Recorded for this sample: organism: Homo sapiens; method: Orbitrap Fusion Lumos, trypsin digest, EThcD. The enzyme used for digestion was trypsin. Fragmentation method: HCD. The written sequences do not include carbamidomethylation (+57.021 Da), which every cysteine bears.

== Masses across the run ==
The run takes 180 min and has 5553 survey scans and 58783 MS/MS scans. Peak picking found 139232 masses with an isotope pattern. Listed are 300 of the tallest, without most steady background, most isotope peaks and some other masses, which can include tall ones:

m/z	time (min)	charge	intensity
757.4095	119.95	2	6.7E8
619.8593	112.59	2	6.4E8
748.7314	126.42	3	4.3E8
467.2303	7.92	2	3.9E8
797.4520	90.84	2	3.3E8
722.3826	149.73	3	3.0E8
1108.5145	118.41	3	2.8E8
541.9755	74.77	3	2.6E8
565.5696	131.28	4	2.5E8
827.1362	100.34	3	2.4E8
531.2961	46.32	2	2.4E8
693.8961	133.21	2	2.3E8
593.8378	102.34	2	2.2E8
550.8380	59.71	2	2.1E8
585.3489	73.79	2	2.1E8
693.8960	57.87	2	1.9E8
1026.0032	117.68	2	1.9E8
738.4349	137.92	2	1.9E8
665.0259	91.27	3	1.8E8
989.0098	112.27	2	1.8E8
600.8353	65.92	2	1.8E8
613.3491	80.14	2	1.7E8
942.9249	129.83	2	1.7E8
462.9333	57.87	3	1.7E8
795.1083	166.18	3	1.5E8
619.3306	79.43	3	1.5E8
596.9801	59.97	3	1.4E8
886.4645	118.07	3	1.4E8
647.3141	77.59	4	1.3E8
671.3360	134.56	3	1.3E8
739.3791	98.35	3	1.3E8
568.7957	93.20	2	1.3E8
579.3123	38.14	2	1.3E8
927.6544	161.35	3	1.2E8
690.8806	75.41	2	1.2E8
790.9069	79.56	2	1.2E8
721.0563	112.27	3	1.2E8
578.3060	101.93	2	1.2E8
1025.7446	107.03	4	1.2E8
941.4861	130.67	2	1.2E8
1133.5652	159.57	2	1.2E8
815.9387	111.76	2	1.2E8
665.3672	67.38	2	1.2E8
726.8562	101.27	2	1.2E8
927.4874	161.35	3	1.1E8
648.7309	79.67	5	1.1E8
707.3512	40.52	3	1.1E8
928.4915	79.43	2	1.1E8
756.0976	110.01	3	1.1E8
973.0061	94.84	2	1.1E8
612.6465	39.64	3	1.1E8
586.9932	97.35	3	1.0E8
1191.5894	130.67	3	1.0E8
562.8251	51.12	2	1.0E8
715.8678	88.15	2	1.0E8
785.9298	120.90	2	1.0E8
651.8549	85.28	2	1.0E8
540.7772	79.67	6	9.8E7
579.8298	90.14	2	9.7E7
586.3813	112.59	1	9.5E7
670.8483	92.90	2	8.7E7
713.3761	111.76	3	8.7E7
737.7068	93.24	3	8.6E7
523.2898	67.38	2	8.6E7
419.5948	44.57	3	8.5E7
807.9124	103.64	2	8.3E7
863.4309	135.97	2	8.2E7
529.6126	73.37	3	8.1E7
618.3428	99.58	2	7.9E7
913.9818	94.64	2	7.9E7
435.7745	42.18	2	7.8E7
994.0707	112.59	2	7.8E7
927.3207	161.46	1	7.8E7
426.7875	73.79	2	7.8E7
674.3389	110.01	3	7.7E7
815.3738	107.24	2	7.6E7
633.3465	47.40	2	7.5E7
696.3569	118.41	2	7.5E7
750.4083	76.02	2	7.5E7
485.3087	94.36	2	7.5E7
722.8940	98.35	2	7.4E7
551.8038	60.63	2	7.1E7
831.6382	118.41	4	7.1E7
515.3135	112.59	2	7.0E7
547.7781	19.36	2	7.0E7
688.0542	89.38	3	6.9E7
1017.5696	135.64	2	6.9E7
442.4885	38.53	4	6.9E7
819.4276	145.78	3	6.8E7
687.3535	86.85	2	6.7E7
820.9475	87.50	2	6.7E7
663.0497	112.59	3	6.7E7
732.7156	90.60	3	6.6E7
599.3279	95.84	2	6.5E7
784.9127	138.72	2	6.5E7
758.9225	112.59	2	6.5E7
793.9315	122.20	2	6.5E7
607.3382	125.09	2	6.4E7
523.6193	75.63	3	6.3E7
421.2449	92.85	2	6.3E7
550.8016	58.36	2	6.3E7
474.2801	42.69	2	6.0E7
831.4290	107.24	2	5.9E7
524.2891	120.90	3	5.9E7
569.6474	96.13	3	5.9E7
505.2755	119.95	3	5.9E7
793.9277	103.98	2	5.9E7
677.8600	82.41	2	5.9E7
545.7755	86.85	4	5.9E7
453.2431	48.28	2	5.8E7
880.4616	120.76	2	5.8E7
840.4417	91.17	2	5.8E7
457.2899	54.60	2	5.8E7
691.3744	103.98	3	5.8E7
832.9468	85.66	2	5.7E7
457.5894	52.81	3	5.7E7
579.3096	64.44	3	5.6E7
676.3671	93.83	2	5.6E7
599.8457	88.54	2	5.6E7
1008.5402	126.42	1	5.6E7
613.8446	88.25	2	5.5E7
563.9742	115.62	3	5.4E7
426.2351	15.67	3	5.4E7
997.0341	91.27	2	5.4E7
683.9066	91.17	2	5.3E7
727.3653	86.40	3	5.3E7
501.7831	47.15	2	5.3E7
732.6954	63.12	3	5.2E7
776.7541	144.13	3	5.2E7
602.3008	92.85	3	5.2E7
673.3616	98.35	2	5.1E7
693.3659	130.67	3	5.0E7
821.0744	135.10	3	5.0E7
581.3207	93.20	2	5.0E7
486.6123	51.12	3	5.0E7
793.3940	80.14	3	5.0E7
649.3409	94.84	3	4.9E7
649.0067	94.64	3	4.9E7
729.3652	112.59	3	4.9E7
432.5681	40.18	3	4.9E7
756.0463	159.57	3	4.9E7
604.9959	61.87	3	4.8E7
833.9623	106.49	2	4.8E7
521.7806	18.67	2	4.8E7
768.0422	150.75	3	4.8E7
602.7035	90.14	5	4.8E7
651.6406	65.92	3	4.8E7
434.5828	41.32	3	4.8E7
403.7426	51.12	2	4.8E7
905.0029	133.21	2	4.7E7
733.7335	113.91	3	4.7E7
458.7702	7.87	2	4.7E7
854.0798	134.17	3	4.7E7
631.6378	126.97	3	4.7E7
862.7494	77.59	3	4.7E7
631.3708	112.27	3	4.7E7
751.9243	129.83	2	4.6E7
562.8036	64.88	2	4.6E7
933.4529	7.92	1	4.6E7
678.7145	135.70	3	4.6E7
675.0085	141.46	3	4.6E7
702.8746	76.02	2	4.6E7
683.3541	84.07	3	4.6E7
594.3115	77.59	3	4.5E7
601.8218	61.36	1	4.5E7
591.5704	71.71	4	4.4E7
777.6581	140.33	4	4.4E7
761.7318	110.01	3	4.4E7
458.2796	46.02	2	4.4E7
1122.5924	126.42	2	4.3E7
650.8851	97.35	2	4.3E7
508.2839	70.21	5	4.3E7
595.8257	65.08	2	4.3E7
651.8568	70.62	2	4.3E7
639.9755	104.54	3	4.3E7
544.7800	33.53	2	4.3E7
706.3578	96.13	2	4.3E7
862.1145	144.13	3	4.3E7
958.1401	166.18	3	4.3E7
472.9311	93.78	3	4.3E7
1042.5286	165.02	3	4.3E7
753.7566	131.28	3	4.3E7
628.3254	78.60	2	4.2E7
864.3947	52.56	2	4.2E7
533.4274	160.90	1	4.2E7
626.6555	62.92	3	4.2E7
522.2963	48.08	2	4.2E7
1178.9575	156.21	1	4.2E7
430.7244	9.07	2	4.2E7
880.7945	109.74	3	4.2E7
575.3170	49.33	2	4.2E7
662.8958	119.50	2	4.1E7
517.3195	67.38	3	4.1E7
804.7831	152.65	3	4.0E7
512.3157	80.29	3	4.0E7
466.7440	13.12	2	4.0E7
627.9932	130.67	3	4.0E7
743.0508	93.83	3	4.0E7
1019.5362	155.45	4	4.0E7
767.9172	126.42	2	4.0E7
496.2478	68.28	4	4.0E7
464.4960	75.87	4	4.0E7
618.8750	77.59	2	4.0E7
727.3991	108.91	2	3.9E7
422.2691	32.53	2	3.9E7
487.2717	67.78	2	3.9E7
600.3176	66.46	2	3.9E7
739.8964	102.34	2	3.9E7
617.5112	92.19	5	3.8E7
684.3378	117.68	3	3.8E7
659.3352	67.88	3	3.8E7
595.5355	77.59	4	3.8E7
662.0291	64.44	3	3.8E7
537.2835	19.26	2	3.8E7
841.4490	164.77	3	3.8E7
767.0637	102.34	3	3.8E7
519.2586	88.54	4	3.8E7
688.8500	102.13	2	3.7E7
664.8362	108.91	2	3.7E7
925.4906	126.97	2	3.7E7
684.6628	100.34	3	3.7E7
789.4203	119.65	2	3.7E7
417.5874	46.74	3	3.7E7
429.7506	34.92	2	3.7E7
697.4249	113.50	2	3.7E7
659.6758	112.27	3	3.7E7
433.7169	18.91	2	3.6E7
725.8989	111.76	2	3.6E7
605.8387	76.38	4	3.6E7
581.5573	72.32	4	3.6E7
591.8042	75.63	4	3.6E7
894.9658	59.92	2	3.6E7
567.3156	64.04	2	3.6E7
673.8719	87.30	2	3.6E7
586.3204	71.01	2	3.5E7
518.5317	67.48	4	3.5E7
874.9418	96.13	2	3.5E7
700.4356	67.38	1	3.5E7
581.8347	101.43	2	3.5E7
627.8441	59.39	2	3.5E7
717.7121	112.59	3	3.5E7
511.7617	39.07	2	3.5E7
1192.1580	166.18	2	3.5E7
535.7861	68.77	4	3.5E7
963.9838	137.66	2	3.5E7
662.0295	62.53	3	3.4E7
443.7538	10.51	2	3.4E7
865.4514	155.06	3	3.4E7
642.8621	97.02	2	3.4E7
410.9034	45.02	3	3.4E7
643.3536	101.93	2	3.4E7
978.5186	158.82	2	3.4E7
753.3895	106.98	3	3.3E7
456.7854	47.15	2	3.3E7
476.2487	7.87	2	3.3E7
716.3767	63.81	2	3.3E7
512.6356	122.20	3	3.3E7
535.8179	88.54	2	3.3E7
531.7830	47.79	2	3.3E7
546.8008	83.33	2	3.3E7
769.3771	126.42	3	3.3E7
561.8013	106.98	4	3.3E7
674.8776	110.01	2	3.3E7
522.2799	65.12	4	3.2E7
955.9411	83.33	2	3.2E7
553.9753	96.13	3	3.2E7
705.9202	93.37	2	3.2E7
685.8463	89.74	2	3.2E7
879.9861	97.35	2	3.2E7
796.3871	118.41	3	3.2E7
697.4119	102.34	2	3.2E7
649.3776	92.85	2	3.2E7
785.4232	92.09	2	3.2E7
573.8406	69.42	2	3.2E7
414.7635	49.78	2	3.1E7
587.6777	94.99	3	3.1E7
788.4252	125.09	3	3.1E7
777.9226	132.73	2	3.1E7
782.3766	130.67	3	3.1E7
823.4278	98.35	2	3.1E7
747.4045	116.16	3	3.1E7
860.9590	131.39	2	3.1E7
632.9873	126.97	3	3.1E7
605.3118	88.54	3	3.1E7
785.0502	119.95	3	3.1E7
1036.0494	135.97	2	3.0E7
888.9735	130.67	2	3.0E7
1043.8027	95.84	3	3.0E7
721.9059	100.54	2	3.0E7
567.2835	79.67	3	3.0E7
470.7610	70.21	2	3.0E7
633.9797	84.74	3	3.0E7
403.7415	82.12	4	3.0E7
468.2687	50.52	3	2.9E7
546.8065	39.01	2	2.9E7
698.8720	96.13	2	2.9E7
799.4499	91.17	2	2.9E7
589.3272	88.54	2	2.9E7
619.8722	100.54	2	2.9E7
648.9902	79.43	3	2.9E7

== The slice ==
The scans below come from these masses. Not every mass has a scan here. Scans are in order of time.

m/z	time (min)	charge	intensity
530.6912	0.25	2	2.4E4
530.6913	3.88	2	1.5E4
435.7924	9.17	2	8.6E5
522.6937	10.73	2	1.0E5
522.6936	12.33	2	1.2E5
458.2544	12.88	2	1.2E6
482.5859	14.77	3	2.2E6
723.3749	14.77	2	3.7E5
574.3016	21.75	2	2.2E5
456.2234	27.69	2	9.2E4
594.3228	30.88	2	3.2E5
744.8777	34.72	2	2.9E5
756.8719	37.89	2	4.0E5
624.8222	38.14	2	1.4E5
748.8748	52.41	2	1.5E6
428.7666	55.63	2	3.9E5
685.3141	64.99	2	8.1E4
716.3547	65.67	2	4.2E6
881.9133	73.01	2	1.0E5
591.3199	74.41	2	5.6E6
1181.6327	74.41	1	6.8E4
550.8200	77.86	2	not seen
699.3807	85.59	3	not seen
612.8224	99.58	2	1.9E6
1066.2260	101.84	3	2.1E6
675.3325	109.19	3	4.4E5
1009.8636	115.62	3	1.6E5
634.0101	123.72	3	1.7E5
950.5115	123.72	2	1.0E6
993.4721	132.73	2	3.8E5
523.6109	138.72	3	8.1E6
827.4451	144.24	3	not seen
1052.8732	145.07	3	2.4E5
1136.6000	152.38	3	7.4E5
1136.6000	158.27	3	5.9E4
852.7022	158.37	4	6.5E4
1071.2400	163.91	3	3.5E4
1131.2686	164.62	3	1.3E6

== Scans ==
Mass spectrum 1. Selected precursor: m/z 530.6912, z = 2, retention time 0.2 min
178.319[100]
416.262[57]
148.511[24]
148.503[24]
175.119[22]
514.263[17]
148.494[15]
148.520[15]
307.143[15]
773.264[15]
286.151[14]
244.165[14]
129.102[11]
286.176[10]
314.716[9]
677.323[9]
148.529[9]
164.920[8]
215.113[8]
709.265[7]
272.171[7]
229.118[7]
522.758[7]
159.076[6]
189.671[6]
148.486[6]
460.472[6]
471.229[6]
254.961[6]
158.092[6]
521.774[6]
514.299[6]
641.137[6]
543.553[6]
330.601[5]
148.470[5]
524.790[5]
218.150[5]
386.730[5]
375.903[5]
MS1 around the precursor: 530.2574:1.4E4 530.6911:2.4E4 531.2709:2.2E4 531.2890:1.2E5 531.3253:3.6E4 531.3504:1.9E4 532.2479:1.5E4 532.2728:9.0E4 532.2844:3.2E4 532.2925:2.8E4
Suggested sequence: TGEGM(ox)M(ox)DCK
P(correct): 90%
Alternatives: none
Fragment matches:
  307.14 y(2)
  773.26 y(6)
  159.08 b(2)
  129.10 y(1)-18
  709.27 y(6)-64

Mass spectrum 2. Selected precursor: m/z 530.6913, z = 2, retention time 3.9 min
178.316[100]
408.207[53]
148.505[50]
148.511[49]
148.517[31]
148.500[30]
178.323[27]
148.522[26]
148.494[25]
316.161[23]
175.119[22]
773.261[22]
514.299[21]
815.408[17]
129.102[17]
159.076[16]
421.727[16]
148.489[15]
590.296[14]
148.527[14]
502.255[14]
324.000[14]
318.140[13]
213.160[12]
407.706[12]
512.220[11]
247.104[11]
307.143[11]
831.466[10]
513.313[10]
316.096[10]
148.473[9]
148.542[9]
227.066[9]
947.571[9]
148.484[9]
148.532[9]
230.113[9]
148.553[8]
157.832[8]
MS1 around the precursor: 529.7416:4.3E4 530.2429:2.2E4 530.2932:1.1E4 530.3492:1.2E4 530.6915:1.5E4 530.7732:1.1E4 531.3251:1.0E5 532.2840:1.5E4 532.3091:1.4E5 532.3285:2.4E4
The same precursor as scan 1, but 4 min later. The peaks in common include that scan's b(2), y(2) and y(6).
Suggested sequence: TGEGM(ox)M(ox)DCK
P(correct): 90%
Alternatives: none
Fragment matches:
  307.14 y(2)
  773.26 y(6)
  159.08 b(2)
  129.10 y(1)-18

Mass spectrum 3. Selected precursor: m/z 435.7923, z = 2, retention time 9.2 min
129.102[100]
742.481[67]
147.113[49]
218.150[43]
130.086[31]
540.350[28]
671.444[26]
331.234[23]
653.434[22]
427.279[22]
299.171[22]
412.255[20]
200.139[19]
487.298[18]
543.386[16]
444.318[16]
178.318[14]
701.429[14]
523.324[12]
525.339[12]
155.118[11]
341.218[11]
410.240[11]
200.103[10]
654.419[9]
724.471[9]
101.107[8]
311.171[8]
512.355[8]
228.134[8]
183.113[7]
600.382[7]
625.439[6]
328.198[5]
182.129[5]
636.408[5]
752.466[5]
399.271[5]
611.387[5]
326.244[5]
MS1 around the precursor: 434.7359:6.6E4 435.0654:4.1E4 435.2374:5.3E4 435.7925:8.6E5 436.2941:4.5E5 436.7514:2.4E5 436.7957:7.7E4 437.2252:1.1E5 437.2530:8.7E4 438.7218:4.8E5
Suggested sequence: KAQVLLAK
P(correct): 99%
Alternatives: none
Fragment matches:
  147.11 y(1)
  218.15 y(2)
  331.23 y(3)
  444.32 y(4)
  543.39 y(5)
  671.44 y(6)
  742.48 y(7)
  200.14 b(2)
  328.20 b(3)
  540.35 b(5)
  653.43 b(6)
  724.47 b(7)
  129.10 y(1)-18
  130.09 y(1)-17
  654.42 y(6)-17
  182.13 b(2)-18
  183.11 b(2)-17
  311.17 b(3)-17
  410.24 b(4)-17
  523.32 b(5)-17
  636.41 b(6)-17
  101.11 a(1)
  512.36 a(5)
  625.44 a(6)
  427.28 precursor-17^2+
  200.10 internal-AQ
  228.13 internal-QV
  299.17 internal-AQV
  326.24 internal-VLL
  341.22 internal-QVL
  412.26 internal-AQVL

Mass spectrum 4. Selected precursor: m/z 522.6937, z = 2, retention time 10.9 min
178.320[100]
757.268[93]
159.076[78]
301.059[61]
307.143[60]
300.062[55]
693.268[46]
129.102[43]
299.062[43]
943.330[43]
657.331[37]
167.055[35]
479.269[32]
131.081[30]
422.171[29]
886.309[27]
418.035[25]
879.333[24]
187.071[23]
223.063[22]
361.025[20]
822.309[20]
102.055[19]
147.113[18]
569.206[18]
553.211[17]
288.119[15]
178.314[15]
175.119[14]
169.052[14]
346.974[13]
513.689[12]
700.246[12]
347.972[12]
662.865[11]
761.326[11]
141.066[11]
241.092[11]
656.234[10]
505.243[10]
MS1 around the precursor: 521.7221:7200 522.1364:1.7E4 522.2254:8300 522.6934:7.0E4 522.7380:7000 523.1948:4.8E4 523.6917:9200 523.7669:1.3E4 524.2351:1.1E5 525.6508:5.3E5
Compared with scan 1, the neutral mass is about 15.99 Da lighter. Shared peaks include that scan's b(2) and y(2). Shifted by that mass: scan 1's y(6) to 757.27.
Suggested sequence: TGEGMM(ox)DCK
P(correct): 55%
Alternatives: TGEGM(ox)MDCK (45%)
The site of the modification is ambiguous.
Fragment matches (first sequence):
  147.11 y(1)
  307.14 y(2)
  422.17 y(3)
  569.21 y(4)
  700.25 y(5)
  757.27 y(6)
  886.31 y(7)
  943.33 y(8)
  159.08 b(2)
  288.12 b(3)
  129.10 y(1)-18
  693.27 y(6)-64
  822.31 y(7)-64
  879.33 y(8)-64
  141.07 b(2)-18
  131.08 a(2)
  513.69 precursor-18^2+
  102.06 imm(E)

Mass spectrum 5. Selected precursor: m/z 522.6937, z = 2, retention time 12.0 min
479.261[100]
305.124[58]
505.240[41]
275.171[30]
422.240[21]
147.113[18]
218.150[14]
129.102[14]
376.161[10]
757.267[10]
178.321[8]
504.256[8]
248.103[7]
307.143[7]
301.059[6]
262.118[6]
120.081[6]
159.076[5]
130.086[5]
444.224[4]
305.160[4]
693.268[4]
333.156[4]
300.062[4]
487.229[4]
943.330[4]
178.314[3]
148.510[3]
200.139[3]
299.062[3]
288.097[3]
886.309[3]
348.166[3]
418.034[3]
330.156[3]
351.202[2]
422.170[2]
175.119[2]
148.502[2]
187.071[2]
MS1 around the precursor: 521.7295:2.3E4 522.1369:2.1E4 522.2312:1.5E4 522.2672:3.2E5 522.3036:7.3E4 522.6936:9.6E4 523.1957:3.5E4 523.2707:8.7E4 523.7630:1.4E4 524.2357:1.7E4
Against scan 1, the neutral mass is about 15.99 Da lighter. Shared peaks include scan 1's b(2) and y(2). Moved by the same mass: that scan's y(6) to 757.27.
Suggested sequence: TGEGMM(ox)DCK
P(correct): 55%
Alternatives: TGEGM(ox)MDCK (35%)
The site of the modification is ambiguous.
Fragment matches (first sequence):
  147.11 y(1)
  307.14 y(2)
  422.17 y(3)
  757.27 y(6)
  886.31 y(7)
  943.33 y(8)
  159.08 b(2)
  129.10 y(1)-18
  130.09 y(1)-17
  693.27 y(6)-64

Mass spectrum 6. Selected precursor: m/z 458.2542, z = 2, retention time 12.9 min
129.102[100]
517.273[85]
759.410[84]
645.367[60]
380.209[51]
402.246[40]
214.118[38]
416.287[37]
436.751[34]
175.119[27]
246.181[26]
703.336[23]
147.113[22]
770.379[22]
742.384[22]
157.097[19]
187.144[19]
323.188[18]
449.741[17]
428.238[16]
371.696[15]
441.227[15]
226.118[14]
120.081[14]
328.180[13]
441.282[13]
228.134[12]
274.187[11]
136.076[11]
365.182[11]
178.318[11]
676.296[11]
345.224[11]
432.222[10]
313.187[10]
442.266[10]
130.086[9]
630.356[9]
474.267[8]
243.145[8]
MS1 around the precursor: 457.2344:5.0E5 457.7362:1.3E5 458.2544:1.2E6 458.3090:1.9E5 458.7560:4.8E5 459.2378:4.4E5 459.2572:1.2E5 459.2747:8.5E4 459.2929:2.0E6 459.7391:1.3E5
Suggested sequence: (carb)-INKDQVR
P(correct): 90%
Alternatives: none
Fragment matches:
  175.12 y(1)
  274.19 y(2)
  402.25 y(3)
  517.27 y(4)
  645.37 y(5)
  323.19 y(5)^2+
  759.41 y(6)
  380.21 y(6)^2+
  157.10 b(1)
  742.38 y(6)-17
  371.70 y(6)-17^2+
  129.10 a(1)
  243.15 a(2)
  449.74 precursor-17^2+
  228.13 internal-QV

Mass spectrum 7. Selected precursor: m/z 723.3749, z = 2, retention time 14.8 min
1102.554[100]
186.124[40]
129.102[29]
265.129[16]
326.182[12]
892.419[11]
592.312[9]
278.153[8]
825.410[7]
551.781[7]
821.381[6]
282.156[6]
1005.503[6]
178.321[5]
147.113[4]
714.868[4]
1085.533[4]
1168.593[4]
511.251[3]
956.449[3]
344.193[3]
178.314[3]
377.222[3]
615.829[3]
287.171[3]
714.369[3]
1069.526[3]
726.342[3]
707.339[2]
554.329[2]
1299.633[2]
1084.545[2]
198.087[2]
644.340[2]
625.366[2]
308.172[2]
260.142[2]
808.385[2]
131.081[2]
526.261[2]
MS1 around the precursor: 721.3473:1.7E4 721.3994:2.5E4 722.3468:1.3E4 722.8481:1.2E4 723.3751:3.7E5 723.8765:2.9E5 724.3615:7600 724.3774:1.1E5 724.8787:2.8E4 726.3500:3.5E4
Suggested sequence: GTGKPLANDSQVMK
P(correct): 99%
Alternatives: none
Fragment matches:
  147.11 y(1)
  278.15 y(2)
  377.22 y(3)
  592.31 y(5)
  707.34 y(6)
  821.38 y(7)
  892.42 y(8)
  1005.50 y(9)
  1102.55 y(10)
  551.78 y(10)^2+
  615.83 y(11)^2+
  644.34 y(12)^2+
  344.19 b(4)
  554.33 b(6)
  625.37 b(7)
  1069.53 b(11)
  1168.59 b(12)
  1299.63 b(13)
  129.10 y(1)-18
  260.14 y(2)-18
  1084.55 y(10)-18
  1085.53 y(10)-17
  198.09 b(3)-18
  326.18 b(4)-18
  526.26 b(11)-18^2+
  131.08 a(2)
  714.37 precursor-18^2+
  186.12 internal-GK
  287.17 internal-TGK
  511.25 internal-PLAND
  714.87 precursor-18^2+ isotope

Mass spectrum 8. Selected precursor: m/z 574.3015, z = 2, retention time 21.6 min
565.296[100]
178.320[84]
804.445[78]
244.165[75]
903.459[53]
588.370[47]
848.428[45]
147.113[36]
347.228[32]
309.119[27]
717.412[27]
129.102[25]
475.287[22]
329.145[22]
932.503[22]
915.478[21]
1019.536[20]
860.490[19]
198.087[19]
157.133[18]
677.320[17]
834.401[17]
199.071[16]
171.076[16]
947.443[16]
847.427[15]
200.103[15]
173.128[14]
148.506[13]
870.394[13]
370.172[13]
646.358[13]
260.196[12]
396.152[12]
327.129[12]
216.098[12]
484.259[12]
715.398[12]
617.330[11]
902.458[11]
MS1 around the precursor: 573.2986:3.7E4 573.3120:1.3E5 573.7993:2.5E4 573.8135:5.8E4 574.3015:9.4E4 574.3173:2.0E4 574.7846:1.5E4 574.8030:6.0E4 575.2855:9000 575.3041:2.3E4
Suggested sequence: QSQSELQSLK
P(correct): 99%
Alternatives: none
Fragment matches:
  147.11 y(1)
  260.20 y(2)
  347.23 y(3)
  475.29 y(4)
  588.37 y(5)
  717.41 y(6)
  804.45 y(7)
  932.50 y(8)
  1019.54 y(9)
  216.10 b(2)
  129.10 y(1)-18
  915.48 y(8)-17
  198.09 b(2)-18
  199.07 b(2)-17
  327.13 b(3)-17
  870.39 b(8)-18
  565.30 precursor-18^2+

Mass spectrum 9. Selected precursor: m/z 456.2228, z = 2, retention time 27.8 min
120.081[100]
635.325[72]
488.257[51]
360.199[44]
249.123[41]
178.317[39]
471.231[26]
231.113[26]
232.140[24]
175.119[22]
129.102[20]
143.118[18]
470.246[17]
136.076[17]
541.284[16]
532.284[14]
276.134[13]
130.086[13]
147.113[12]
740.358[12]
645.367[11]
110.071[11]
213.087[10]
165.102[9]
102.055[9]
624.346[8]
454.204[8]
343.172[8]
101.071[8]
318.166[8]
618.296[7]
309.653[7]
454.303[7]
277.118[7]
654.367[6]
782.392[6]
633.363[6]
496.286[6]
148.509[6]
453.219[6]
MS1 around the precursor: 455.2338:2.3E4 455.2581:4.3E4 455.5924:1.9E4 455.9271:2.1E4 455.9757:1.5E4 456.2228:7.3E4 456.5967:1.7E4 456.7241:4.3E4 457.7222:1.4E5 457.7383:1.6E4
Suggested sequence: EFFQQGR
P(correct): 99%
Alternatives: none
Fragment matches:
  175.12 y(1)
  232.14 y(2)
  360.20 y(3)
  488.26 y(4)
  635.33 y(5)
  318.17 y(5)^2+
  782.39 y(6)
  277.12 b(2)
  343.17 y(3)-17
  470.25 y(4)-18
  471.23 y(4)-17
  618.30 y(5)-17
  309.65 y(5)-17^2+
  102.06 a(1)
  249.12 a(2)
  276.13 internal-FQ
  101.07 imm(Q)
  120.08 imm(F)

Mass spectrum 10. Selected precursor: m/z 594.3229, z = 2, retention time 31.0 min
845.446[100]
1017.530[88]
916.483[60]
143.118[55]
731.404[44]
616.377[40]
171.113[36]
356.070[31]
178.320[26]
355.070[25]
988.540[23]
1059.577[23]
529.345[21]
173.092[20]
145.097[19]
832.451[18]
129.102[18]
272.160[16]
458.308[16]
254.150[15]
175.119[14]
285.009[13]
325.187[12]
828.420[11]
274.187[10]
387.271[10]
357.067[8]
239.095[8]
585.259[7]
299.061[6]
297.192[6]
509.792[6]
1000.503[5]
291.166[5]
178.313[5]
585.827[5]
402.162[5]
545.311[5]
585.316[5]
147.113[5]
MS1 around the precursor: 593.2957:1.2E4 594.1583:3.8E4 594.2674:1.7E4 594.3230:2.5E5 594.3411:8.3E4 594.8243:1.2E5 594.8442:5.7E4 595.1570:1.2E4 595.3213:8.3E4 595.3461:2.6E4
Suggested sequence: AVTANDSAAIVR
P(correct): 99%
Alternatives: none
Fragment matches:
  175.12 y(1)
  274.19 y(2)
  387.27 y(3)
  458.31 y(4)
  529.35 y(5)
  616.38 y(6)
  731.40 y(7)
  845.45 y(8)
  916.48 y(9)
  1017.53 y(10)
  171.11 b(2)
  272.16 b(3)
  828.42 y(8)-17
  1000.50 y(10)-17
  254.15 b(3)-18
  325.19 b(4)-18
  143.12 a(2)
  585.32 precursor-18^2+
  145.10 internal-TA-28
  173.09 internal-TA
  402.16 internal-TAND

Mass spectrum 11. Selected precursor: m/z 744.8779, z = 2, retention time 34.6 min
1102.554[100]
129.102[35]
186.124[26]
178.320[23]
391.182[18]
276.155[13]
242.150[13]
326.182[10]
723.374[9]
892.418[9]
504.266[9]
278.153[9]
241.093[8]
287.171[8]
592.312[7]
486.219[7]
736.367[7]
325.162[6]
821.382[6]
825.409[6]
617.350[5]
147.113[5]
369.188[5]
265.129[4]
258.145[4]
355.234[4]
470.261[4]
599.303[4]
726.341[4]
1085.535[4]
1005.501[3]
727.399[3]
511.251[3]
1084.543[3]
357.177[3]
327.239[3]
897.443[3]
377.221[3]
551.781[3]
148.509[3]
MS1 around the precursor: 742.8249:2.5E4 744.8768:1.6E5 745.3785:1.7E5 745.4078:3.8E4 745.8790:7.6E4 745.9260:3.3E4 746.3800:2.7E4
Against scan 7, this peptide measures about 43.01 Da heavier. Recurring here: scan 7's y(2), y(3), y(5), y(7), y(8), y(9), y(10) and y(10)^2+.
Suggested sequence: (carb)-GTGKPLANDSQVMK
P(correct): 85%
Alternatives: none
Fragment matches:
  147.11 y(1)
  278.15 y(2)
  377.22 y(3)
  592.31 y(5)
  821.38 y(7)
  892.42 y(8)
  1005.50 y(9)
  1102.55 y(10)
  551.78 y(10)^2+
  897.44 b(9)
  129.10 y(1)-18
  1084.54 y(10)-18
  1085.54 y(10)-17
  241.09 b(3)-18
  369.19 b(4)-18
  736.37 precursor-17^2+
  186.12 internal-GK
  287.17 internal-TGK
  511.25 internal-PLAND

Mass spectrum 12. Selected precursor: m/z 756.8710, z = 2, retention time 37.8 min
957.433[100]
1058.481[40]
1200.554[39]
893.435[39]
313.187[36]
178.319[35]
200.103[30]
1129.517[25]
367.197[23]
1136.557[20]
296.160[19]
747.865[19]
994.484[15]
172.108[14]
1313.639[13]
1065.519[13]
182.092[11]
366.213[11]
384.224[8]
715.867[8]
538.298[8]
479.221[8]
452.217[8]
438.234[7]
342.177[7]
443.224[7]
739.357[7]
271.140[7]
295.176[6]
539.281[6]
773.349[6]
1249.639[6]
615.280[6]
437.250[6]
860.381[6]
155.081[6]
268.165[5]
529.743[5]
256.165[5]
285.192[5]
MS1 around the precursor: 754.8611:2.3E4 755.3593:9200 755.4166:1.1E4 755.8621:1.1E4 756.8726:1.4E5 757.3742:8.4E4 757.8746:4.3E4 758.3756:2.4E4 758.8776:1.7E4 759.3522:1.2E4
Suggested sequence: QAIAATPSSAYSM(ox)AK
P(correct): 99%
Alternatives: none
Fragment matches:
  452.22 y(4)
  615.28 y(5)
  773.35 y(7)
  860.38 y(8)
  957.43 y(9)
  479.22 y(9)^2+
  1058.48 y(10)
  529.74 y(10)^2+
  1129.52 y(11)
  1200.55 y(12)
  1313.64 y(13)
  200.10 b(2)
  313.19 b(3)
  384.22 b(4)
  893.44 y(9)-64
  994.48 y(10)-64
  1065.52 y(11)-64
  1136.56 y(12)-64
  1249.64 y(13)-64
  182.09 b(2)-18
  295.18 b(3)-18
  296.16 b(3)-17
  366.21 b(4)-18
  367.20 b(4)-17
  437.25 b(5)-18
  438.23 b(5)-17
  538.30 b(6)-18
  539.28 b(6)-17
  172.11 a(2)
  285.19 a(3)
  747.87 precursor-18^2+
  256.17 internal-AIA

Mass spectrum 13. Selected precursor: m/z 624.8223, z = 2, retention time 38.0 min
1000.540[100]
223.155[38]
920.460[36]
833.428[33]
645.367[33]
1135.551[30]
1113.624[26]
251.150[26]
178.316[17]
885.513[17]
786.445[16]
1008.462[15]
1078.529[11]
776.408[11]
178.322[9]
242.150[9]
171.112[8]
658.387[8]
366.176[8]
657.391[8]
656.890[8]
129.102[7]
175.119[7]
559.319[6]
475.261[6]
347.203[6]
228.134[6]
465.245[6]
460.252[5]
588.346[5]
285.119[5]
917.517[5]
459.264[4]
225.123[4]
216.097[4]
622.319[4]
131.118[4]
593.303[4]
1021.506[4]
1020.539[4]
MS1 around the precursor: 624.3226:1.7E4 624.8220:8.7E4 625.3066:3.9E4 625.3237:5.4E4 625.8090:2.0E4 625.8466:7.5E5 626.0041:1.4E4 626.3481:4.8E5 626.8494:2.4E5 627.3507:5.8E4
Suggested sequence: IGGTSGMGLQTAR
P(correct): 99%
Alternatives: none
Fragment matches:
  175.12 y(1)
  347.20 y(3)
  475.26 y(4)
  588.35 y(5)
  645.37 y(6)
  776.41 y(7)
  833.43 y(8)
  920.46 y(9)
  1021.51 y(10)
  1078.53 y(11)
  1135.55 y(12)
  171.11 b(2)
  228.13 b(3)
  216.10 internal-GGT

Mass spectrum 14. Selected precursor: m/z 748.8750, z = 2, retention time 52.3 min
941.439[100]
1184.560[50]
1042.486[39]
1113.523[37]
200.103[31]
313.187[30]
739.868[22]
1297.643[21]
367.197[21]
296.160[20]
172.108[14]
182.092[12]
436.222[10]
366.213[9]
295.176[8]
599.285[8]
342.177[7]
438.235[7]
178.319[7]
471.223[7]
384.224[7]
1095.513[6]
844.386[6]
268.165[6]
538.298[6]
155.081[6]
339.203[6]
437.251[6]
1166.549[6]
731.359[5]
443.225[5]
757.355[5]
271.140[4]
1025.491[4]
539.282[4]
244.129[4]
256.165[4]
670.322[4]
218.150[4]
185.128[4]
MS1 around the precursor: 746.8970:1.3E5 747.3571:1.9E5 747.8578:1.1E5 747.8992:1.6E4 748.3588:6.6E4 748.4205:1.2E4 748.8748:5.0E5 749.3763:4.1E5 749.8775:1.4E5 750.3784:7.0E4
Compared with scan 12, this peptide measures about 15.99 Da lighter. Shared peaks include that scan's b(2), b(3) and b(4). Shifted by that mass: that scan's y(4) to 436.22, y(5) to 599.29, y(7) to 757.36, y(8) to 844.39, y(9) to 941.44.
Suggested sequence: QAIAATPSSAYSMAK
P(correct): 99%
Alternatives: none
Fragment matches:
  218.15 y(2)
  436.22 y(4)
  599.29 y(5)
  670.32 y(6)
  757.36 y(7)
  844.39 y(8)
  941.44 y(9)
  471.22 y(9)^2+
  1042.49 y(10)
  1113.52 y(11)
  1184.56 y(12)
  1297.64 y(13)
  200.10 b(2)
  313.19 b(3)
  384.22 b(4)
  1095.51 y(11)-18
  1166.55 y(12)-18
  182.09 b(2)-18
  295.18 b(3)-18
  296.16 b(3)-17
  366.21 b(4)-18
  367.20 b(4)-17
  437.25 b(5)-18
  438.24 b(5)-17
  538.30 b(6)-18
  539.28 b(6)-17
  172.11 a(2)
  739.87 precursor-18^2+
  185.13 internal-AI
  244.13 internal-AAT
  256.17 internal-AIA

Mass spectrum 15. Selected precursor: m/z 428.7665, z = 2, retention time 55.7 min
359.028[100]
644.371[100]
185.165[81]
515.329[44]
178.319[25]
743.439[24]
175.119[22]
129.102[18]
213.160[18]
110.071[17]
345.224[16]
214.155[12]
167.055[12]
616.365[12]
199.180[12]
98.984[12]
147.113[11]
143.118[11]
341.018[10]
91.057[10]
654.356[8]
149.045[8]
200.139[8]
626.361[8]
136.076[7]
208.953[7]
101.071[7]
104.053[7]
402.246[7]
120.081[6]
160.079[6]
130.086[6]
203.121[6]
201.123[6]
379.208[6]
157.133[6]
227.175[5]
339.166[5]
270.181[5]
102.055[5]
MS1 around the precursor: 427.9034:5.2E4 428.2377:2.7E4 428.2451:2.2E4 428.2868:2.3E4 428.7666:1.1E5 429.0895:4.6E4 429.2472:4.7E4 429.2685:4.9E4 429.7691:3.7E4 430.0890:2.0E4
Suggested sequence: LVELINR
P(correct): 85%
Alternatives: none
Fragment matches:
  175.12 y(1)
  402.25 y(3)
  515.33 y(4)
  644.37 y(5)
  743.44 y(6)
  213.16 b(2)
  626.36 y(5)-18
  185.17 a(2)
  199.18 internal-LI-28
  227.18 internal-LI
  102.06 imm(E)

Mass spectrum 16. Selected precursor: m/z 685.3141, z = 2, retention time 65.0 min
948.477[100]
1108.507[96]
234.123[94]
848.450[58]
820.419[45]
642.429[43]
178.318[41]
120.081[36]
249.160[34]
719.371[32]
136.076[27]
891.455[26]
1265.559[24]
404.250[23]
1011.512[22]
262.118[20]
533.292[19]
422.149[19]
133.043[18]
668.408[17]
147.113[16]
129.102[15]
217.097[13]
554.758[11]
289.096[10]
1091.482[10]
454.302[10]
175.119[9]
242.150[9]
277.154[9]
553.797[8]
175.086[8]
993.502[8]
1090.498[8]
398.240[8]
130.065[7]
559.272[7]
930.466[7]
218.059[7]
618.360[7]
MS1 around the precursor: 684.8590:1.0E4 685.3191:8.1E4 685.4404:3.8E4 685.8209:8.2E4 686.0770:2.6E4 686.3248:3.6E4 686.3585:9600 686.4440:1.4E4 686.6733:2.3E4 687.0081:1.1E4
Suggested sequence: NFCGATWEGSIK
P(correct): 99%
Alternatives: none
Fragment matches:
  147.11 y(1)
  404.25 y(4)
  533.29 y(5)
  719.37 y(6)
  820.42 y(7)
  891.46 y(8)
  948.48 y(9)
  1108.51 y(10)
  554.76 y(10)^2+
  262.12 b(2)
  422.15 b(3)
  129.10 y(1)-18
  930.47 y(9)-18
  1090.50 y(10)-18
  1091.48 y(10)-17
  234.12 a(2)
  218.06 internal-CG
  289.10 internal-CGA
  120.08 imm(F)
  133.04 imm(C(cam))

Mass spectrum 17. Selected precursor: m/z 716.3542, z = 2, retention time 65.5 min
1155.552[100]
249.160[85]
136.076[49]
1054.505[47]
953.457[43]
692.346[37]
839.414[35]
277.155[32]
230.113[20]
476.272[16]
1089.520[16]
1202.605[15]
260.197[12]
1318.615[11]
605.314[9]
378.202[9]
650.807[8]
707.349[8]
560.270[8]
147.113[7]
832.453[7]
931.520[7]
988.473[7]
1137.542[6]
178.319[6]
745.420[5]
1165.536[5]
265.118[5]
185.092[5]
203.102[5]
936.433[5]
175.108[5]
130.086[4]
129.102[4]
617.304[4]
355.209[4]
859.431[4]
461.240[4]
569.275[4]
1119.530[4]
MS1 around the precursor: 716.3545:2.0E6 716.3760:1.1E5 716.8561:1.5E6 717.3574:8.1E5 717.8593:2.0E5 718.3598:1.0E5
Suggested sequence: LYTTNFSESELK
P(correct): 99%
Alternatives: none
Fragment matches:
  147.11 y(1)
  260.20 y(2)
  476.27 y(4)
  605.31 y(5)
  692.35 y(6)
  839.41 y(7)
  953.46 y(8)
  1054.51 y(9)
  1155.55 y(10)
  1318.62 y(11)
  277.16 b(2)
  378.20 b(3)
  129.10 y(1)-18
  130.09 y(1)-17
  936.43 y(8)-17
  1137.54 y(10)-18
  569.28 y(10)-18^2+
  650.81 y(11)-18^2+
  461.24 b(4)-18
  249.16 a(2)
  707.35 precursor-18^2+
  175.11 internal-TT-28
  185.09 internal-TT-18
  203.10 internal-TT
  265.12 internal-YT
  136.08 imm(Y)
Probably mixed in: TQLTEEIFDHAK/2 at m/z 716.36, with b(2) 230.11, y(3) 355.21, y(5) 617.30, y(7) 859.43, y(8) 988.47, y(9) 1089.52, y(10) 1202.61

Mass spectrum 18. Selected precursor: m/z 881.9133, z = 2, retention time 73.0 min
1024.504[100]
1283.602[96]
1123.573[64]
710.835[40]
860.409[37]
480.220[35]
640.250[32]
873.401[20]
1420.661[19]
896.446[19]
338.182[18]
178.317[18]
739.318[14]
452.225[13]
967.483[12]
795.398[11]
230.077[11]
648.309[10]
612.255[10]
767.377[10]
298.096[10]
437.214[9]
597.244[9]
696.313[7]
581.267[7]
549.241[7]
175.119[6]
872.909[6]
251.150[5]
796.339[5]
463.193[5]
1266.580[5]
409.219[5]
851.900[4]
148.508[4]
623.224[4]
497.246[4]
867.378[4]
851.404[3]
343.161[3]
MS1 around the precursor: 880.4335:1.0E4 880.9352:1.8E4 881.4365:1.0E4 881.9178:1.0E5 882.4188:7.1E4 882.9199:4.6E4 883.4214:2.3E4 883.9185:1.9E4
Suggested sequence: (carb)-GELHCVGATTLNEYR
P(correct): 85%
Alternatives: none
Fragment matches:
  175.12 y(1)
  338.18 y(2)
  581.27 y(4)
  795.40 y(6)
  896.45 y(7)
  967.48 y(8)
  1024.50 y(9)
  1123.57 y(10)
  1283.60 y(11)
  1420.66 y(12)
  710.84 y(12)^2+
  767.38 y(13)^2+
  230.08 b(2)
  343.16 b(3)
  480.22 b(4)
  640.25 b(5)
  739.32 b(6)
  796.34 b(7)
  867.38 b(8)
  1266.58 y(11)-17
  452.23 a(4)
  612.26 a(5)
  872.91 precursor-18^2+
  873.40 precursor-17^2+
  251.15 internal-LH
  298.10 internal-HC

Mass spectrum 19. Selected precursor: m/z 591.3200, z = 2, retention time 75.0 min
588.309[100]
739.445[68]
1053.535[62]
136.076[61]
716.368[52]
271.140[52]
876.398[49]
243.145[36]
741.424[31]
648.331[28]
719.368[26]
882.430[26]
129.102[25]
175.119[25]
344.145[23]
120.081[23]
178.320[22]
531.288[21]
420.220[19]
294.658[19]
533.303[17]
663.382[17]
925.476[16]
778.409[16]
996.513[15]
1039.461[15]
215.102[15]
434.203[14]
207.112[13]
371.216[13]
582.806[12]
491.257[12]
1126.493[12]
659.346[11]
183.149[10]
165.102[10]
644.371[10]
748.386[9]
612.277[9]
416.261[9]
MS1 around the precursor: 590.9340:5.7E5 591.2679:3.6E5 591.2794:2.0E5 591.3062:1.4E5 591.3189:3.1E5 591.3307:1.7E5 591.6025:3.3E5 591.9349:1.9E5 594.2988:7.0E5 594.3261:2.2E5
Suggested sequence: KGAFDLVFER
P(correct): 99%
Alternatives: none
Fragment matches:
  175.12 y(1)
  663.38 y(5)
  778.41 y(6)
  925.48 y(7)
  996.51 y(8)
  1053.54 y(9)
  434.20 y(3)-17
  582.81 precursor-17^2+
  120.08 imm(F)

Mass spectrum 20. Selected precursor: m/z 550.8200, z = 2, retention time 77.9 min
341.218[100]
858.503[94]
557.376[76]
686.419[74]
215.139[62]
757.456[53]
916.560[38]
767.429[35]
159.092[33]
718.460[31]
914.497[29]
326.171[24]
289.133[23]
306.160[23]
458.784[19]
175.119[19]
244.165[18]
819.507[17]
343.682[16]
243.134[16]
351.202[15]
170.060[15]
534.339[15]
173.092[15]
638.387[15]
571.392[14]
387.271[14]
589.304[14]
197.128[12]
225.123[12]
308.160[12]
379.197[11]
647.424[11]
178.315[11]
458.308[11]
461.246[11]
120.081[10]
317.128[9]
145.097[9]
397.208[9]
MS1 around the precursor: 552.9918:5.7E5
Suggested sequence: ELTAEGLLVR
P(correct): 99%
Alternatives: none
Fragment matches:
  175.12 y(1)
  387.27 y(3)
  557.38 y(5)
  686.42 y(6)
  757.46 y(7)
  858.50 y(8)
  243.13 b(2)
  225.12 b(2)-18
  326.17 b(3)-18
  397.21 b(4)-18
  215.14 a(2)
  145.10 internal-TA-28
  173.09 internal-TA
Probably mixed in: HGILLIADEVQTGAGR/3 at m/z 550.64, with y(5) 461.25, b(5) 534.34, y(6) 589.30, b(6) 647.42, b(7) 718.46

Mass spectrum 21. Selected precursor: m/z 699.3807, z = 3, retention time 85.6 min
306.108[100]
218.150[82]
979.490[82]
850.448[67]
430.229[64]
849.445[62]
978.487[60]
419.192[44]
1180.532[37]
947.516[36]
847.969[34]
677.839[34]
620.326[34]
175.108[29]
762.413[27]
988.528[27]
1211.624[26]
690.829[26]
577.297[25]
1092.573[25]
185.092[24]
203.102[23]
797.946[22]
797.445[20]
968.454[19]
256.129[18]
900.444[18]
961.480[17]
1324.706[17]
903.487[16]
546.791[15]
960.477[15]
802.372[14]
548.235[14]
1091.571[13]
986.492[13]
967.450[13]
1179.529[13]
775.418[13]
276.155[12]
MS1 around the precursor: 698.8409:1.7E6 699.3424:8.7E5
Suggested sequence: TTAQTGLVLGHEITGEVIEK
P(correct): 90%
Alternatives: none
Fragment matches:
  276.16 y(2)
  775.42 y(7)
  1211.62 y(11)
  1324.71 y(12)
  797.45 y(15)^2+
  847.97 y(16)^2+
  947.52 y(18)^2+
  203.10 b(2)
  903.49 y(17)-17^2+
  185.09 b(2)-18
  256.13 b(3)-18
  175.11 a(2)
  797.95 y(15)^2+ isotope

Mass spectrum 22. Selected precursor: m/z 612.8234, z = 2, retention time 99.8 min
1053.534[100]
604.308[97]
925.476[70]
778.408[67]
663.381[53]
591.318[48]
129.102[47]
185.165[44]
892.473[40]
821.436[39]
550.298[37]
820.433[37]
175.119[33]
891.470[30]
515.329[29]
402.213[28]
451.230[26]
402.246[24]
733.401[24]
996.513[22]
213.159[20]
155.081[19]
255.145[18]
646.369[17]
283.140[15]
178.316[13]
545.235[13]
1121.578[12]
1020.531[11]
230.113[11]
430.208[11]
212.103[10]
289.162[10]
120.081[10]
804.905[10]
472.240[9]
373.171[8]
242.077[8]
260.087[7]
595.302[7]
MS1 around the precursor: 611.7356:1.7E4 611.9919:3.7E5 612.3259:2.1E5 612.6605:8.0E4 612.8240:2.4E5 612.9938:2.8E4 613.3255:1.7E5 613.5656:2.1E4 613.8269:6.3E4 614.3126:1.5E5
Compared with scan 19, the neutral mass is about 43.01 Da heavier. Shared peaks include scan 19's y(1), y(5), y(6), y(7), y(8) and y(9).
Suggested sequence: (carb)-KGAFDLVFER
P(correct): 90%
Alternatives: none
Fragment matches:
  175.12 y(1)
  451.23 y(3)
  550.30 y(4)
  663.38 y(5)
  778.41 y(6)
  925.48 y(7)
  996.51 y(8)
  1053.53 y(9)
  212.10 b(2)-17
  283.14 b(3)-17
  430.21 b(4)-17
  545.24 b(5)-17
  604.31 precursor-17^2+
  185.17 internal-LV-28
  213.16 internal-LV
  120.08 imm(F)

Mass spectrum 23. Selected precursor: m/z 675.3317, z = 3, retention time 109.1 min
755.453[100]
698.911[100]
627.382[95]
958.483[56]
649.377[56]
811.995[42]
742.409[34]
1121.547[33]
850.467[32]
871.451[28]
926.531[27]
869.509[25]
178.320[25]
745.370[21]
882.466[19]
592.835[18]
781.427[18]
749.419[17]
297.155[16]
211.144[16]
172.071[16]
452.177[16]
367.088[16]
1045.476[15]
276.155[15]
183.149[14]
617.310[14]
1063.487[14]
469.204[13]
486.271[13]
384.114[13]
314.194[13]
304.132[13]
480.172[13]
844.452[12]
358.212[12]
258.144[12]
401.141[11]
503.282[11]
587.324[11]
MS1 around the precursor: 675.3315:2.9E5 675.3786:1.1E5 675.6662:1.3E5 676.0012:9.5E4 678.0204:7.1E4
Suggested sequence: ASPLFAGMQYSEDPAQIAK
P(correct): 90%
Alternatives: none
Fragment matches:
  627.38 y(6)
  314.19 y(6)^2+
  742.41 y(7)
  871.45 y(8)
  958.48 y(9)
  1121.55 y(10)
  587.32 b(6)
  297.16 internal-PAQ
  358.21 internal-PLF
  486.27 internal-PLFAG
  617.31 internal-PLFAGM

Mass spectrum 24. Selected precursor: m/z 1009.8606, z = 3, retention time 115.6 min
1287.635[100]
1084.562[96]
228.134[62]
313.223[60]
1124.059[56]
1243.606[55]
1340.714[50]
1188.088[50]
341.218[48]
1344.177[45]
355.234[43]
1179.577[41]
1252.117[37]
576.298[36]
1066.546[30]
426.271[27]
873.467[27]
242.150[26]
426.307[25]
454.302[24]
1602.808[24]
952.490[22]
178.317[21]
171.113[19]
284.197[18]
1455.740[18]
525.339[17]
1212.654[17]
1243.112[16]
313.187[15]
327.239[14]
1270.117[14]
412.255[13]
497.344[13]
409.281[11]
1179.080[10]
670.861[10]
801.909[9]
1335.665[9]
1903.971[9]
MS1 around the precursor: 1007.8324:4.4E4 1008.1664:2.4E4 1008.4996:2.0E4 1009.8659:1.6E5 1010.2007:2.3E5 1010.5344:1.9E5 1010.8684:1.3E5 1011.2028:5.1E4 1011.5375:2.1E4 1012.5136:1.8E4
Suggested sequence: unassigned

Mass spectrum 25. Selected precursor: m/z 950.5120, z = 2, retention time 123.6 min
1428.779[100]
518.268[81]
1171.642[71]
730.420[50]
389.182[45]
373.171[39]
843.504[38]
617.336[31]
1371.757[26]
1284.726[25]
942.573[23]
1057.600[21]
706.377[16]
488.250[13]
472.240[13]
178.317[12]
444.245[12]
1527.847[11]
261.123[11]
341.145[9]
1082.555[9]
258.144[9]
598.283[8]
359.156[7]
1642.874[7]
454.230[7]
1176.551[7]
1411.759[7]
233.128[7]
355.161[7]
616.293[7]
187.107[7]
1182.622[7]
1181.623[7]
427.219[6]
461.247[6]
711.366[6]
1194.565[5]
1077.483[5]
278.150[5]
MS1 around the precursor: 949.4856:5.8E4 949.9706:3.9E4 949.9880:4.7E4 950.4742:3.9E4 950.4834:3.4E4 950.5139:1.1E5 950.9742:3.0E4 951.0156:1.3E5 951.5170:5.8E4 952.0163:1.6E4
Suggested sequence: SGIDVGSINDVILVGGQTR
P(correct): 99%
Alternatives: none
Fragment matches:
  461.25 y(4)
  518.27 y(5)
  617.34 y(6)
  730.42 y(7)
  843.50 y(8)
  942.57 y(9)
  1057.60 y(10)
  1171.64 y(11)
  1284.73 y(12)
  1371.76 y(13)
  1428.78 y(14)
  1527.85 y(15)
  1642.87 y(16)
  258.14 b(3)
  373.17 b(4)
  472.24 b(5)
  616.29 b(7)
  1411.76 y(14)-17
  706.38 y(14)-17^2+
  355.16 b(4)-18
  454.23 b(5)-18
  598.28 b(7)-18
  711.37 b(8)-18
  444.25 a(5)
  359.16 internal-DVGS

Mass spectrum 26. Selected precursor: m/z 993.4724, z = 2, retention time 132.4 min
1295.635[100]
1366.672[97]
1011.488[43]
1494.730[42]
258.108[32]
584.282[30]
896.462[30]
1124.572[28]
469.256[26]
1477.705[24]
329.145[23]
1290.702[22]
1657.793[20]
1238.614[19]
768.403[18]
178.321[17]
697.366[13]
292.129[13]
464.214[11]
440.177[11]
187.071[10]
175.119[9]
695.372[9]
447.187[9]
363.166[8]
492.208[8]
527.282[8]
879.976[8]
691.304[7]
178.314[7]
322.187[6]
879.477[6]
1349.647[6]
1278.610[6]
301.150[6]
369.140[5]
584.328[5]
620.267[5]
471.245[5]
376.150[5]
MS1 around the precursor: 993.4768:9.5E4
Suggested sequence: GEAAYQAGNLDQAIDFFR
P(correct): 99%
Alternatives: none
Fragment matches:
  175.12 y(1)
  322.19 y(2)
  469.26 y(3)
  584.28 y(4)
  697.37 y(5)
  768.40 y(6)
  896.46 y(7)
  1011.49 y(8)
  1124.57 y(9)
  1238.61 y(10)
  1295.64 y(11)
  1366.67 y(12)
  1494.73 y(13)
  1657.79 y(14)
  187.07 b(2)
  258.11 b(3)
  329.15 b(4)
  492.21 b(5)
  620.27 b(6)
  691.30 b(7)
  1278.61 y(11)-17
  1349.65 y(12)-17
  1477.71 y(13)-17
  301.15 a(4)
  464.21 a(5)
  292.13 internal-YQ
  363.17 internal-AYQ

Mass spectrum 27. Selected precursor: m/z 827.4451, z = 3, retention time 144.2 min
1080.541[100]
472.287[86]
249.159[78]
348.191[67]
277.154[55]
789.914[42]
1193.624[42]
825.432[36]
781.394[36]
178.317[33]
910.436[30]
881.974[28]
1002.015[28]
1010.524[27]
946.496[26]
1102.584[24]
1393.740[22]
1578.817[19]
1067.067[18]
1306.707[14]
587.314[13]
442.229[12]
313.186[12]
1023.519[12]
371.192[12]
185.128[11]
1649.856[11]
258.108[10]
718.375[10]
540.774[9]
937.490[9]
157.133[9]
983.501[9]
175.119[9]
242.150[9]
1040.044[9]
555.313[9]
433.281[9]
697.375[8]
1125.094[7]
Suggested sequence: YIALQELAGQSLIGLEGHDPLSR
P(correct): 99%
Alternatives: none
Fragment matches:
  175.12 y(1)
  472.29 y(4)
  587.31 y(5)
  781.39 y(7)
  910.44 y(8)
  1023.52 y(9)
  1080.54 y(10)
  540.77 y(10)^2+
  1193.62 y(11)
  1306.71 y(12)
  1393.74 y(13)
  697.38 y(13)^2+
  1578.82 y(15)
  789.91 y(15)^2+
  1649.86 y(16)
  825.43 y(16)^2+
  881.97 y(17)^2+
  946.50 y(18)^2+
  1010.52 y(19)^2+
  1067.07 y(20)^2+
  1102.58 y(21)^2+
  277.15 b(2)
  348.19 b(3)
  718.38 b(6)
  937.49 y(18)-18^2+
  1002.02 y(19)-17^2+
  249.16 a(2)
  157.13 internal-IA-28
  185.13 internal-IA
  242.15 internal-LQ
  258.11 internal-QE
  313.19 internal-ALQ
  371.19 internal-LQE
  442.23 internal-ALQE

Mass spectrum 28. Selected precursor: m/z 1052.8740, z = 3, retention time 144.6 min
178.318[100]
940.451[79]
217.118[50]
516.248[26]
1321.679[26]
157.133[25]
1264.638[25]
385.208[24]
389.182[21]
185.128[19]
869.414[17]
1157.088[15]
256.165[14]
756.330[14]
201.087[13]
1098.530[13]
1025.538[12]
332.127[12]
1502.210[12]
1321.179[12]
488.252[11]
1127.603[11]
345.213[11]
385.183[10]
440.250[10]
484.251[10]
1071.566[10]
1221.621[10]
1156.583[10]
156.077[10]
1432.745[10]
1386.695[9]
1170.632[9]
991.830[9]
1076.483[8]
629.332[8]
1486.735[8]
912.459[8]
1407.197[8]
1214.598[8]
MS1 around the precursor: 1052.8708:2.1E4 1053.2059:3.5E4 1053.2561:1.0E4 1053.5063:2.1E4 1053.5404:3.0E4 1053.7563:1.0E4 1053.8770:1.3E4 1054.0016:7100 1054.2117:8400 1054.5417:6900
Suggested sequence: AIAEMISEEDLKEAEKELAQQALAEAKPT
P(correct): 90%
Alternatives: none
Fragment matches:
  217.12 y(2)
  345.21 y(3)
  1127.60 y(11)
  1264.64 y(23)^2+
  1321.18 y(24)^2+
  1386.70 y(25)^2+
  1486.74 y(27)^2+
  185.13 b(2)
  256.17 b(3)
  385.21 b(4)
  516.25 b(5)
  629.33 b(6)
  1214.60 b(22)^2+
  157.13 a(2)
  488.25 a(5)
  332.13 internal-AEM
  1321.68 y(24)^2+ isotope

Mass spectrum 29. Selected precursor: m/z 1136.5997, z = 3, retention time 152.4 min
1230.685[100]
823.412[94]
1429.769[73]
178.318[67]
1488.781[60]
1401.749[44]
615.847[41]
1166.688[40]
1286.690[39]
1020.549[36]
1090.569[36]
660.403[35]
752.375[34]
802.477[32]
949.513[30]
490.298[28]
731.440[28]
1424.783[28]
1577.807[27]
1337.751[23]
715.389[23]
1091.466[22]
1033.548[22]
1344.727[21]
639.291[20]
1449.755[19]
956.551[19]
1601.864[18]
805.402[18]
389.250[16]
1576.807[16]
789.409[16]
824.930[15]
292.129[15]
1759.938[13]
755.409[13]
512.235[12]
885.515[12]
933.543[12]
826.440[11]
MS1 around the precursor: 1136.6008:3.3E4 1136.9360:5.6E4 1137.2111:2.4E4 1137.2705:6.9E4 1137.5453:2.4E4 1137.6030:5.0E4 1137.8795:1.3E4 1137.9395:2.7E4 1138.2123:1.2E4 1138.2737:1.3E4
Suggested sequence: EIMQHIAPLGPVYQAGTLSGNPLAM(ox)AAGLTTLR
P(correct): 99%
Alternatives: none
Fragment matches:
  389.25 y(3)
  490.30 y(4)
  660.40 y(6)
  731.44 y(7)
  802.48 y(8)
  949.51 y(9)
  1020.55 y(10)
  1230.69 y(12)
  615.85 y(12)^2+
  1344.73 y(13)
  1401.75 y(14)
  1488.78 y(15)
  1601.86 y(16)
  1759.94 y(18)
  639.29 b(5)
  752.38 b(6)
  823.41 b(7)
  1033.55 b(9)
  1090.57 b(10)
  1286.69 b(12)
  1449.76 b(13)
  1577.81 b(14)
  789.41 b(14)^2+
  824.93 b(15)^2+
  885.52 y(9)-64
  956.55 y(10)-64
  1166.69 y(12)-64
  1337.75 y(14)-64
  1424.78 y(15)-64
  805.40 b(7)-18
  292.13 internal-YQ
Probably mixed in: TTDVTGNCELPEGVEMVM(ox)PGDNIQMTVTLIK/3 at m/z 1136.87, with y(8) 933.54, b(10) 1091.47, y(13) 1429.77, y(14) 1576.81

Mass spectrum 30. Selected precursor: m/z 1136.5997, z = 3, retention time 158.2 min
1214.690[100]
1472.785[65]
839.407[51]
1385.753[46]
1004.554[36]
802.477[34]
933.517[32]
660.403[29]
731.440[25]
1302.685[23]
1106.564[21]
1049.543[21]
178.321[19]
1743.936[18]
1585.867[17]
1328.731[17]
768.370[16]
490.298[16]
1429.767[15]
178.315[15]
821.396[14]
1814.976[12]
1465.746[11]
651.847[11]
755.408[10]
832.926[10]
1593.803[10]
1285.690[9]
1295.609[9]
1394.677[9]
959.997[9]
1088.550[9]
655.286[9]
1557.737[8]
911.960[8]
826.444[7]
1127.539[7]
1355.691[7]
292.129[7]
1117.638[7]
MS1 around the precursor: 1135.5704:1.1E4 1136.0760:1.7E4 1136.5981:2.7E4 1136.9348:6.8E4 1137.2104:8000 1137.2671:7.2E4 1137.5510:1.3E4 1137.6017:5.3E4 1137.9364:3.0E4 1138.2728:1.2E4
Same precursor as scan 29, but 6 min later. A modification may sit on another residue here, which would move the fragments between the two sites. The peaks in common include that scan's y(4), y(6), y(7) and y(8).
Suggested sequence: EIM(ox)QHIAPLGPVYQAGTLSGNPLAMAAGLTTLR
P(correct): 99%
Alternatives: none
Fragment matches:
  490.30 y(4)
  660.40 y(6)
  731.44 y(7)
  802.48 y(8)
  933.52 y(9)
  1004.55 y(10)
  1117.64 y(11)
  1214.69 y(12)
  1328.73 y(13)
  1385.75 y(14)
  1472.79 y(15)
  1585.87 y(16)
  1743.94 y(18)
  1814.98 y(19)
  655.29 b(5)
  768.37 b(6)
  839.41 b(7)
  1049.54 b(9)
  1106.56 b(10)
  1302.69 b(12)
  651.85 b(12)^2+
  1465.75 b(13)
  1593.80 b(14)
  832.93 b(15)^2+
  911.96 b(17)^2+
  821.40 b(7)-18
  1088.55 b(10)-18
  960.00 b(18)-17^2+
  292.13 internal-YQ

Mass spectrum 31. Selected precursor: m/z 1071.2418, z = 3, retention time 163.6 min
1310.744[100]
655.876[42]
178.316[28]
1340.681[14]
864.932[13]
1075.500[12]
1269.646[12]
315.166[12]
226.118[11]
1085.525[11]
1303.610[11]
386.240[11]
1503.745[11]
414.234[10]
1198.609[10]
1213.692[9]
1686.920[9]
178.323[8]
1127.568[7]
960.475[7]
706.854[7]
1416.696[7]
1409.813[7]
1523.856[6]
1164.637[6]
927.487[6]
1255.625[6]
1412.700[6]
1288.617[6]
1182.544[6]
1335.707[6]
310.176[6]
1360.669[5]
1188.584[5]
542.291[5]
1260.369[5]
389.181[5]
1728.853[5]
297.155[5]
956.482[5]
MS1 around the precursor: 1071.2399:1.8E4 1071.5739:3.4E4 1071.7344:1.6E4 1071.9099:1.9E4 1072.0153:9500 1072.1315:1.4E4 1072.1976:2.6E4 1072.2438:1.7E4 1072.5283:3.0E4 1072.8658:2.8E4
Suggested sequence: LSNVQGDNELTQLLYNVPPLYHLSAATLK
P(correct): 90%
Alternatives: none
Fragment matches:
  1213.69 y(11)
  1310.74 y(12)
  655.88 y(12)^2+
  1409.81 y(13)
  1523.86 y(14)
  1686.92 y(15)
  1335.71 y(24)^2+
  315.17 b(3)
  414.23 b(4)
  542.29 b(5)
  1412.70 b(13)
  297.16 b(3)-18
  386.24 a(4)

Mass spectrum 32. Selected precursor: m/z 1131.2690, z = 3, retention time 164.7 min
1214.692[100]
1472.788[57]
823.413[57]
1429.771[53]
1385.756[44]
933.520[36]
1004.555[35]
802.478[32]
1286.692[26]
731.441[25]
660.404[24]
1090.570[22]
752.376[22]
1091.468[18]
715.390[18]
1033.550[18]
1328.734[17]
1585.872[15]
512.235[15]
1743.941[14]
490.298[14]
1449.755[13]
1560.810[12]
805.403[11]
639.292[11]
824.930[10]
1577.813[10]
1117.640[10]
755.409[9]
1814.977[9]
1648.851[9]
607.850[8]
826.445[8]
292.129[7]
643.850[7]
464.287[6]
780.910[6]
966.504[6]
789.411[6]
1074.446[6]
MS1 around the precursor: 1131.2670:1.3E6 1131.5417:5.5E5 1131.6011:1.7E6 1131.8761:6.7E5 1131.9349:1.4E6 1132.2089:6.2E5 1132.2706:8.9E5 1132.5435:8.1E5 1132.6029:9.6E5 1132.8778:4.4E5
Against scan 29, the neutral mass is about 15.99 Da lighter. Recurring here: scan 29's b(13), b(14), b(14)^2+, b(15)^2+, y(4), y(6), y(7) and y(8). Shifted by that mass, divided by the ion's charge: scan 29's y(9) to 933.52, y(10) to 1004.56, y(12) to 1214.69, y(12)^2+ to 607.85, y(13) to 1328.73.
Suggested sequence: EIMQHIAPLGPVYQAGTLSGNPLAMAAGLTTLR
P(correct): 99%
Alternatives: none
Fragment matches:
  490.30 y(4)
  660.40 y(6)
  731.44 y(7)
  802.48 y(8)
  933.52 y(9)
  1004.56 y(10)
  1117.64 y(11)
  1214.69 y(12)
  607.85 y(12)^2+
  1328.73 y(13)
  1385.76 y(14)
  1472.79 y(15)
  1585.87 y(16)
  1743.94 y(18)
  1814.98 y(19)
  639.29 b(5)
  752.38 b(6)
  823.41 b(7)
  1033.55 b(9)
  1090.57 b(10)
  1286.69 b(12)
  643.85 b(12)^2+
  1449.76 b(13)
  1577.81 b(14)
  789.41 b(14)^2+
  1648.85 b(15)
  824.93 b(15)^2+
  805.40 b(7)-18
  292.13 internal-YQ
  464.29 internal-PLGPV

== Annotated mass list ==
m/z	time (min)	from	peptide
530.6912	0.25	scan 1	TGEGM(ox)M(ox)DCK
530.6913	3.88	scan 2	TGEGM(ox)M(ox)DCK
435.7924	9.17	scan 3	KAQVLLAK
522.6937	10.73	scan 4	TGEGMM(ox)DCK (site uncertain)
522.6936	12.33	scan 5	TGEGMM(ox)DCK (site uncertain)
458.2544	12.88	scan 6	(carb)-INKDQVR
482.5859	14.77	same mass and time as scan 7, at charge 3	GTGKPLANDSQVMK
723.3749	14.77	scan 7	GTGKPLANDSQVMK
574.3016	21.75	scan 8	QSQSELQSLK
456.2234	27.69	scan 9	EFFQQGR
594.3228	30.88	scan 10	AVTANDSAAIVR
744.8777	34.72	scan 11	(carb)-GTGKPLANDSQVMK
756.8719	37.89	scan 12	QAIAATPSSAYSM(ox)AK
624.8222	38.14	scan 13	IGGTSGMGLQTAR
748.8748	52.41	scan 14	QAIAATPSSAYSMAK
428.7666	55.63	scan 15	LVELINR
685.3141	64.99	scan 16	NFCGATWEGSIK
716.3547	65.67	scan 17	LYTTNFSESELK
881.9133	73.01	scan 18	(carb)-GELHCVGATTLNEYR
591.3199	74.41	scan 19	KGAFDLVFER
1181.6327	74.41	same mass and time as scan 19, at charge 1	KGAFDLVFER
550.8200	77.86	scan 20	ELTAEGLLVR
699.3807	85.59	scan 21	TTAQTGLVLGHEITGEVIEK
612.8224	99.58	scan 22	(carb)-KGAFDLVFER
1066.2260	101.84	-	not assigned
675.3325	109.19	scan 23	ASPLFAGMQYSEDPAQIAK
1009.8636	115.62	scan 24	not assigned
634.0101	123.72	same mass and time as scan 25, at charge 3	SGIDVGSINDVILVGGQTR
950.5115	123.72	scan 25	SGIDVGSINDVILVGGQTR
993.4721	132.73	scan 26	GEAAYQAGNLDQAIDFFR
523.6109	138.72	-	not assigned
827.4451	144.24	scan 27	YIALQELAGQSLIGLEGHDPLSR
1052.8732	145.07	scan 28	AIAEMISEEDLKEAEKELAQQALAEAKPT
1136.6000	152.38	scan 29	EIMQHIAPLGPVYQAGTLSGNPLAM(ox)AAGLTTLR
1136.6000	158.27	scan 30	EIM(ox)QHIAPLGPVYQAGTLSGNPLAMAAGLTTLR
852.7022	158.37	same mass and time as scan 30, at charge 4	EIM(ox)QHIAPLGPVYQAGTLSGNPLAMAAGLTTLR
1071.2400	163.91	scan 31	LSNVQGDNELTQLLYNVPPLYHLSAATLK
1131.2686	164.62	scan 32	EIMQHIAPLGPVYQAGTLSGNPLAMAAGLTTLR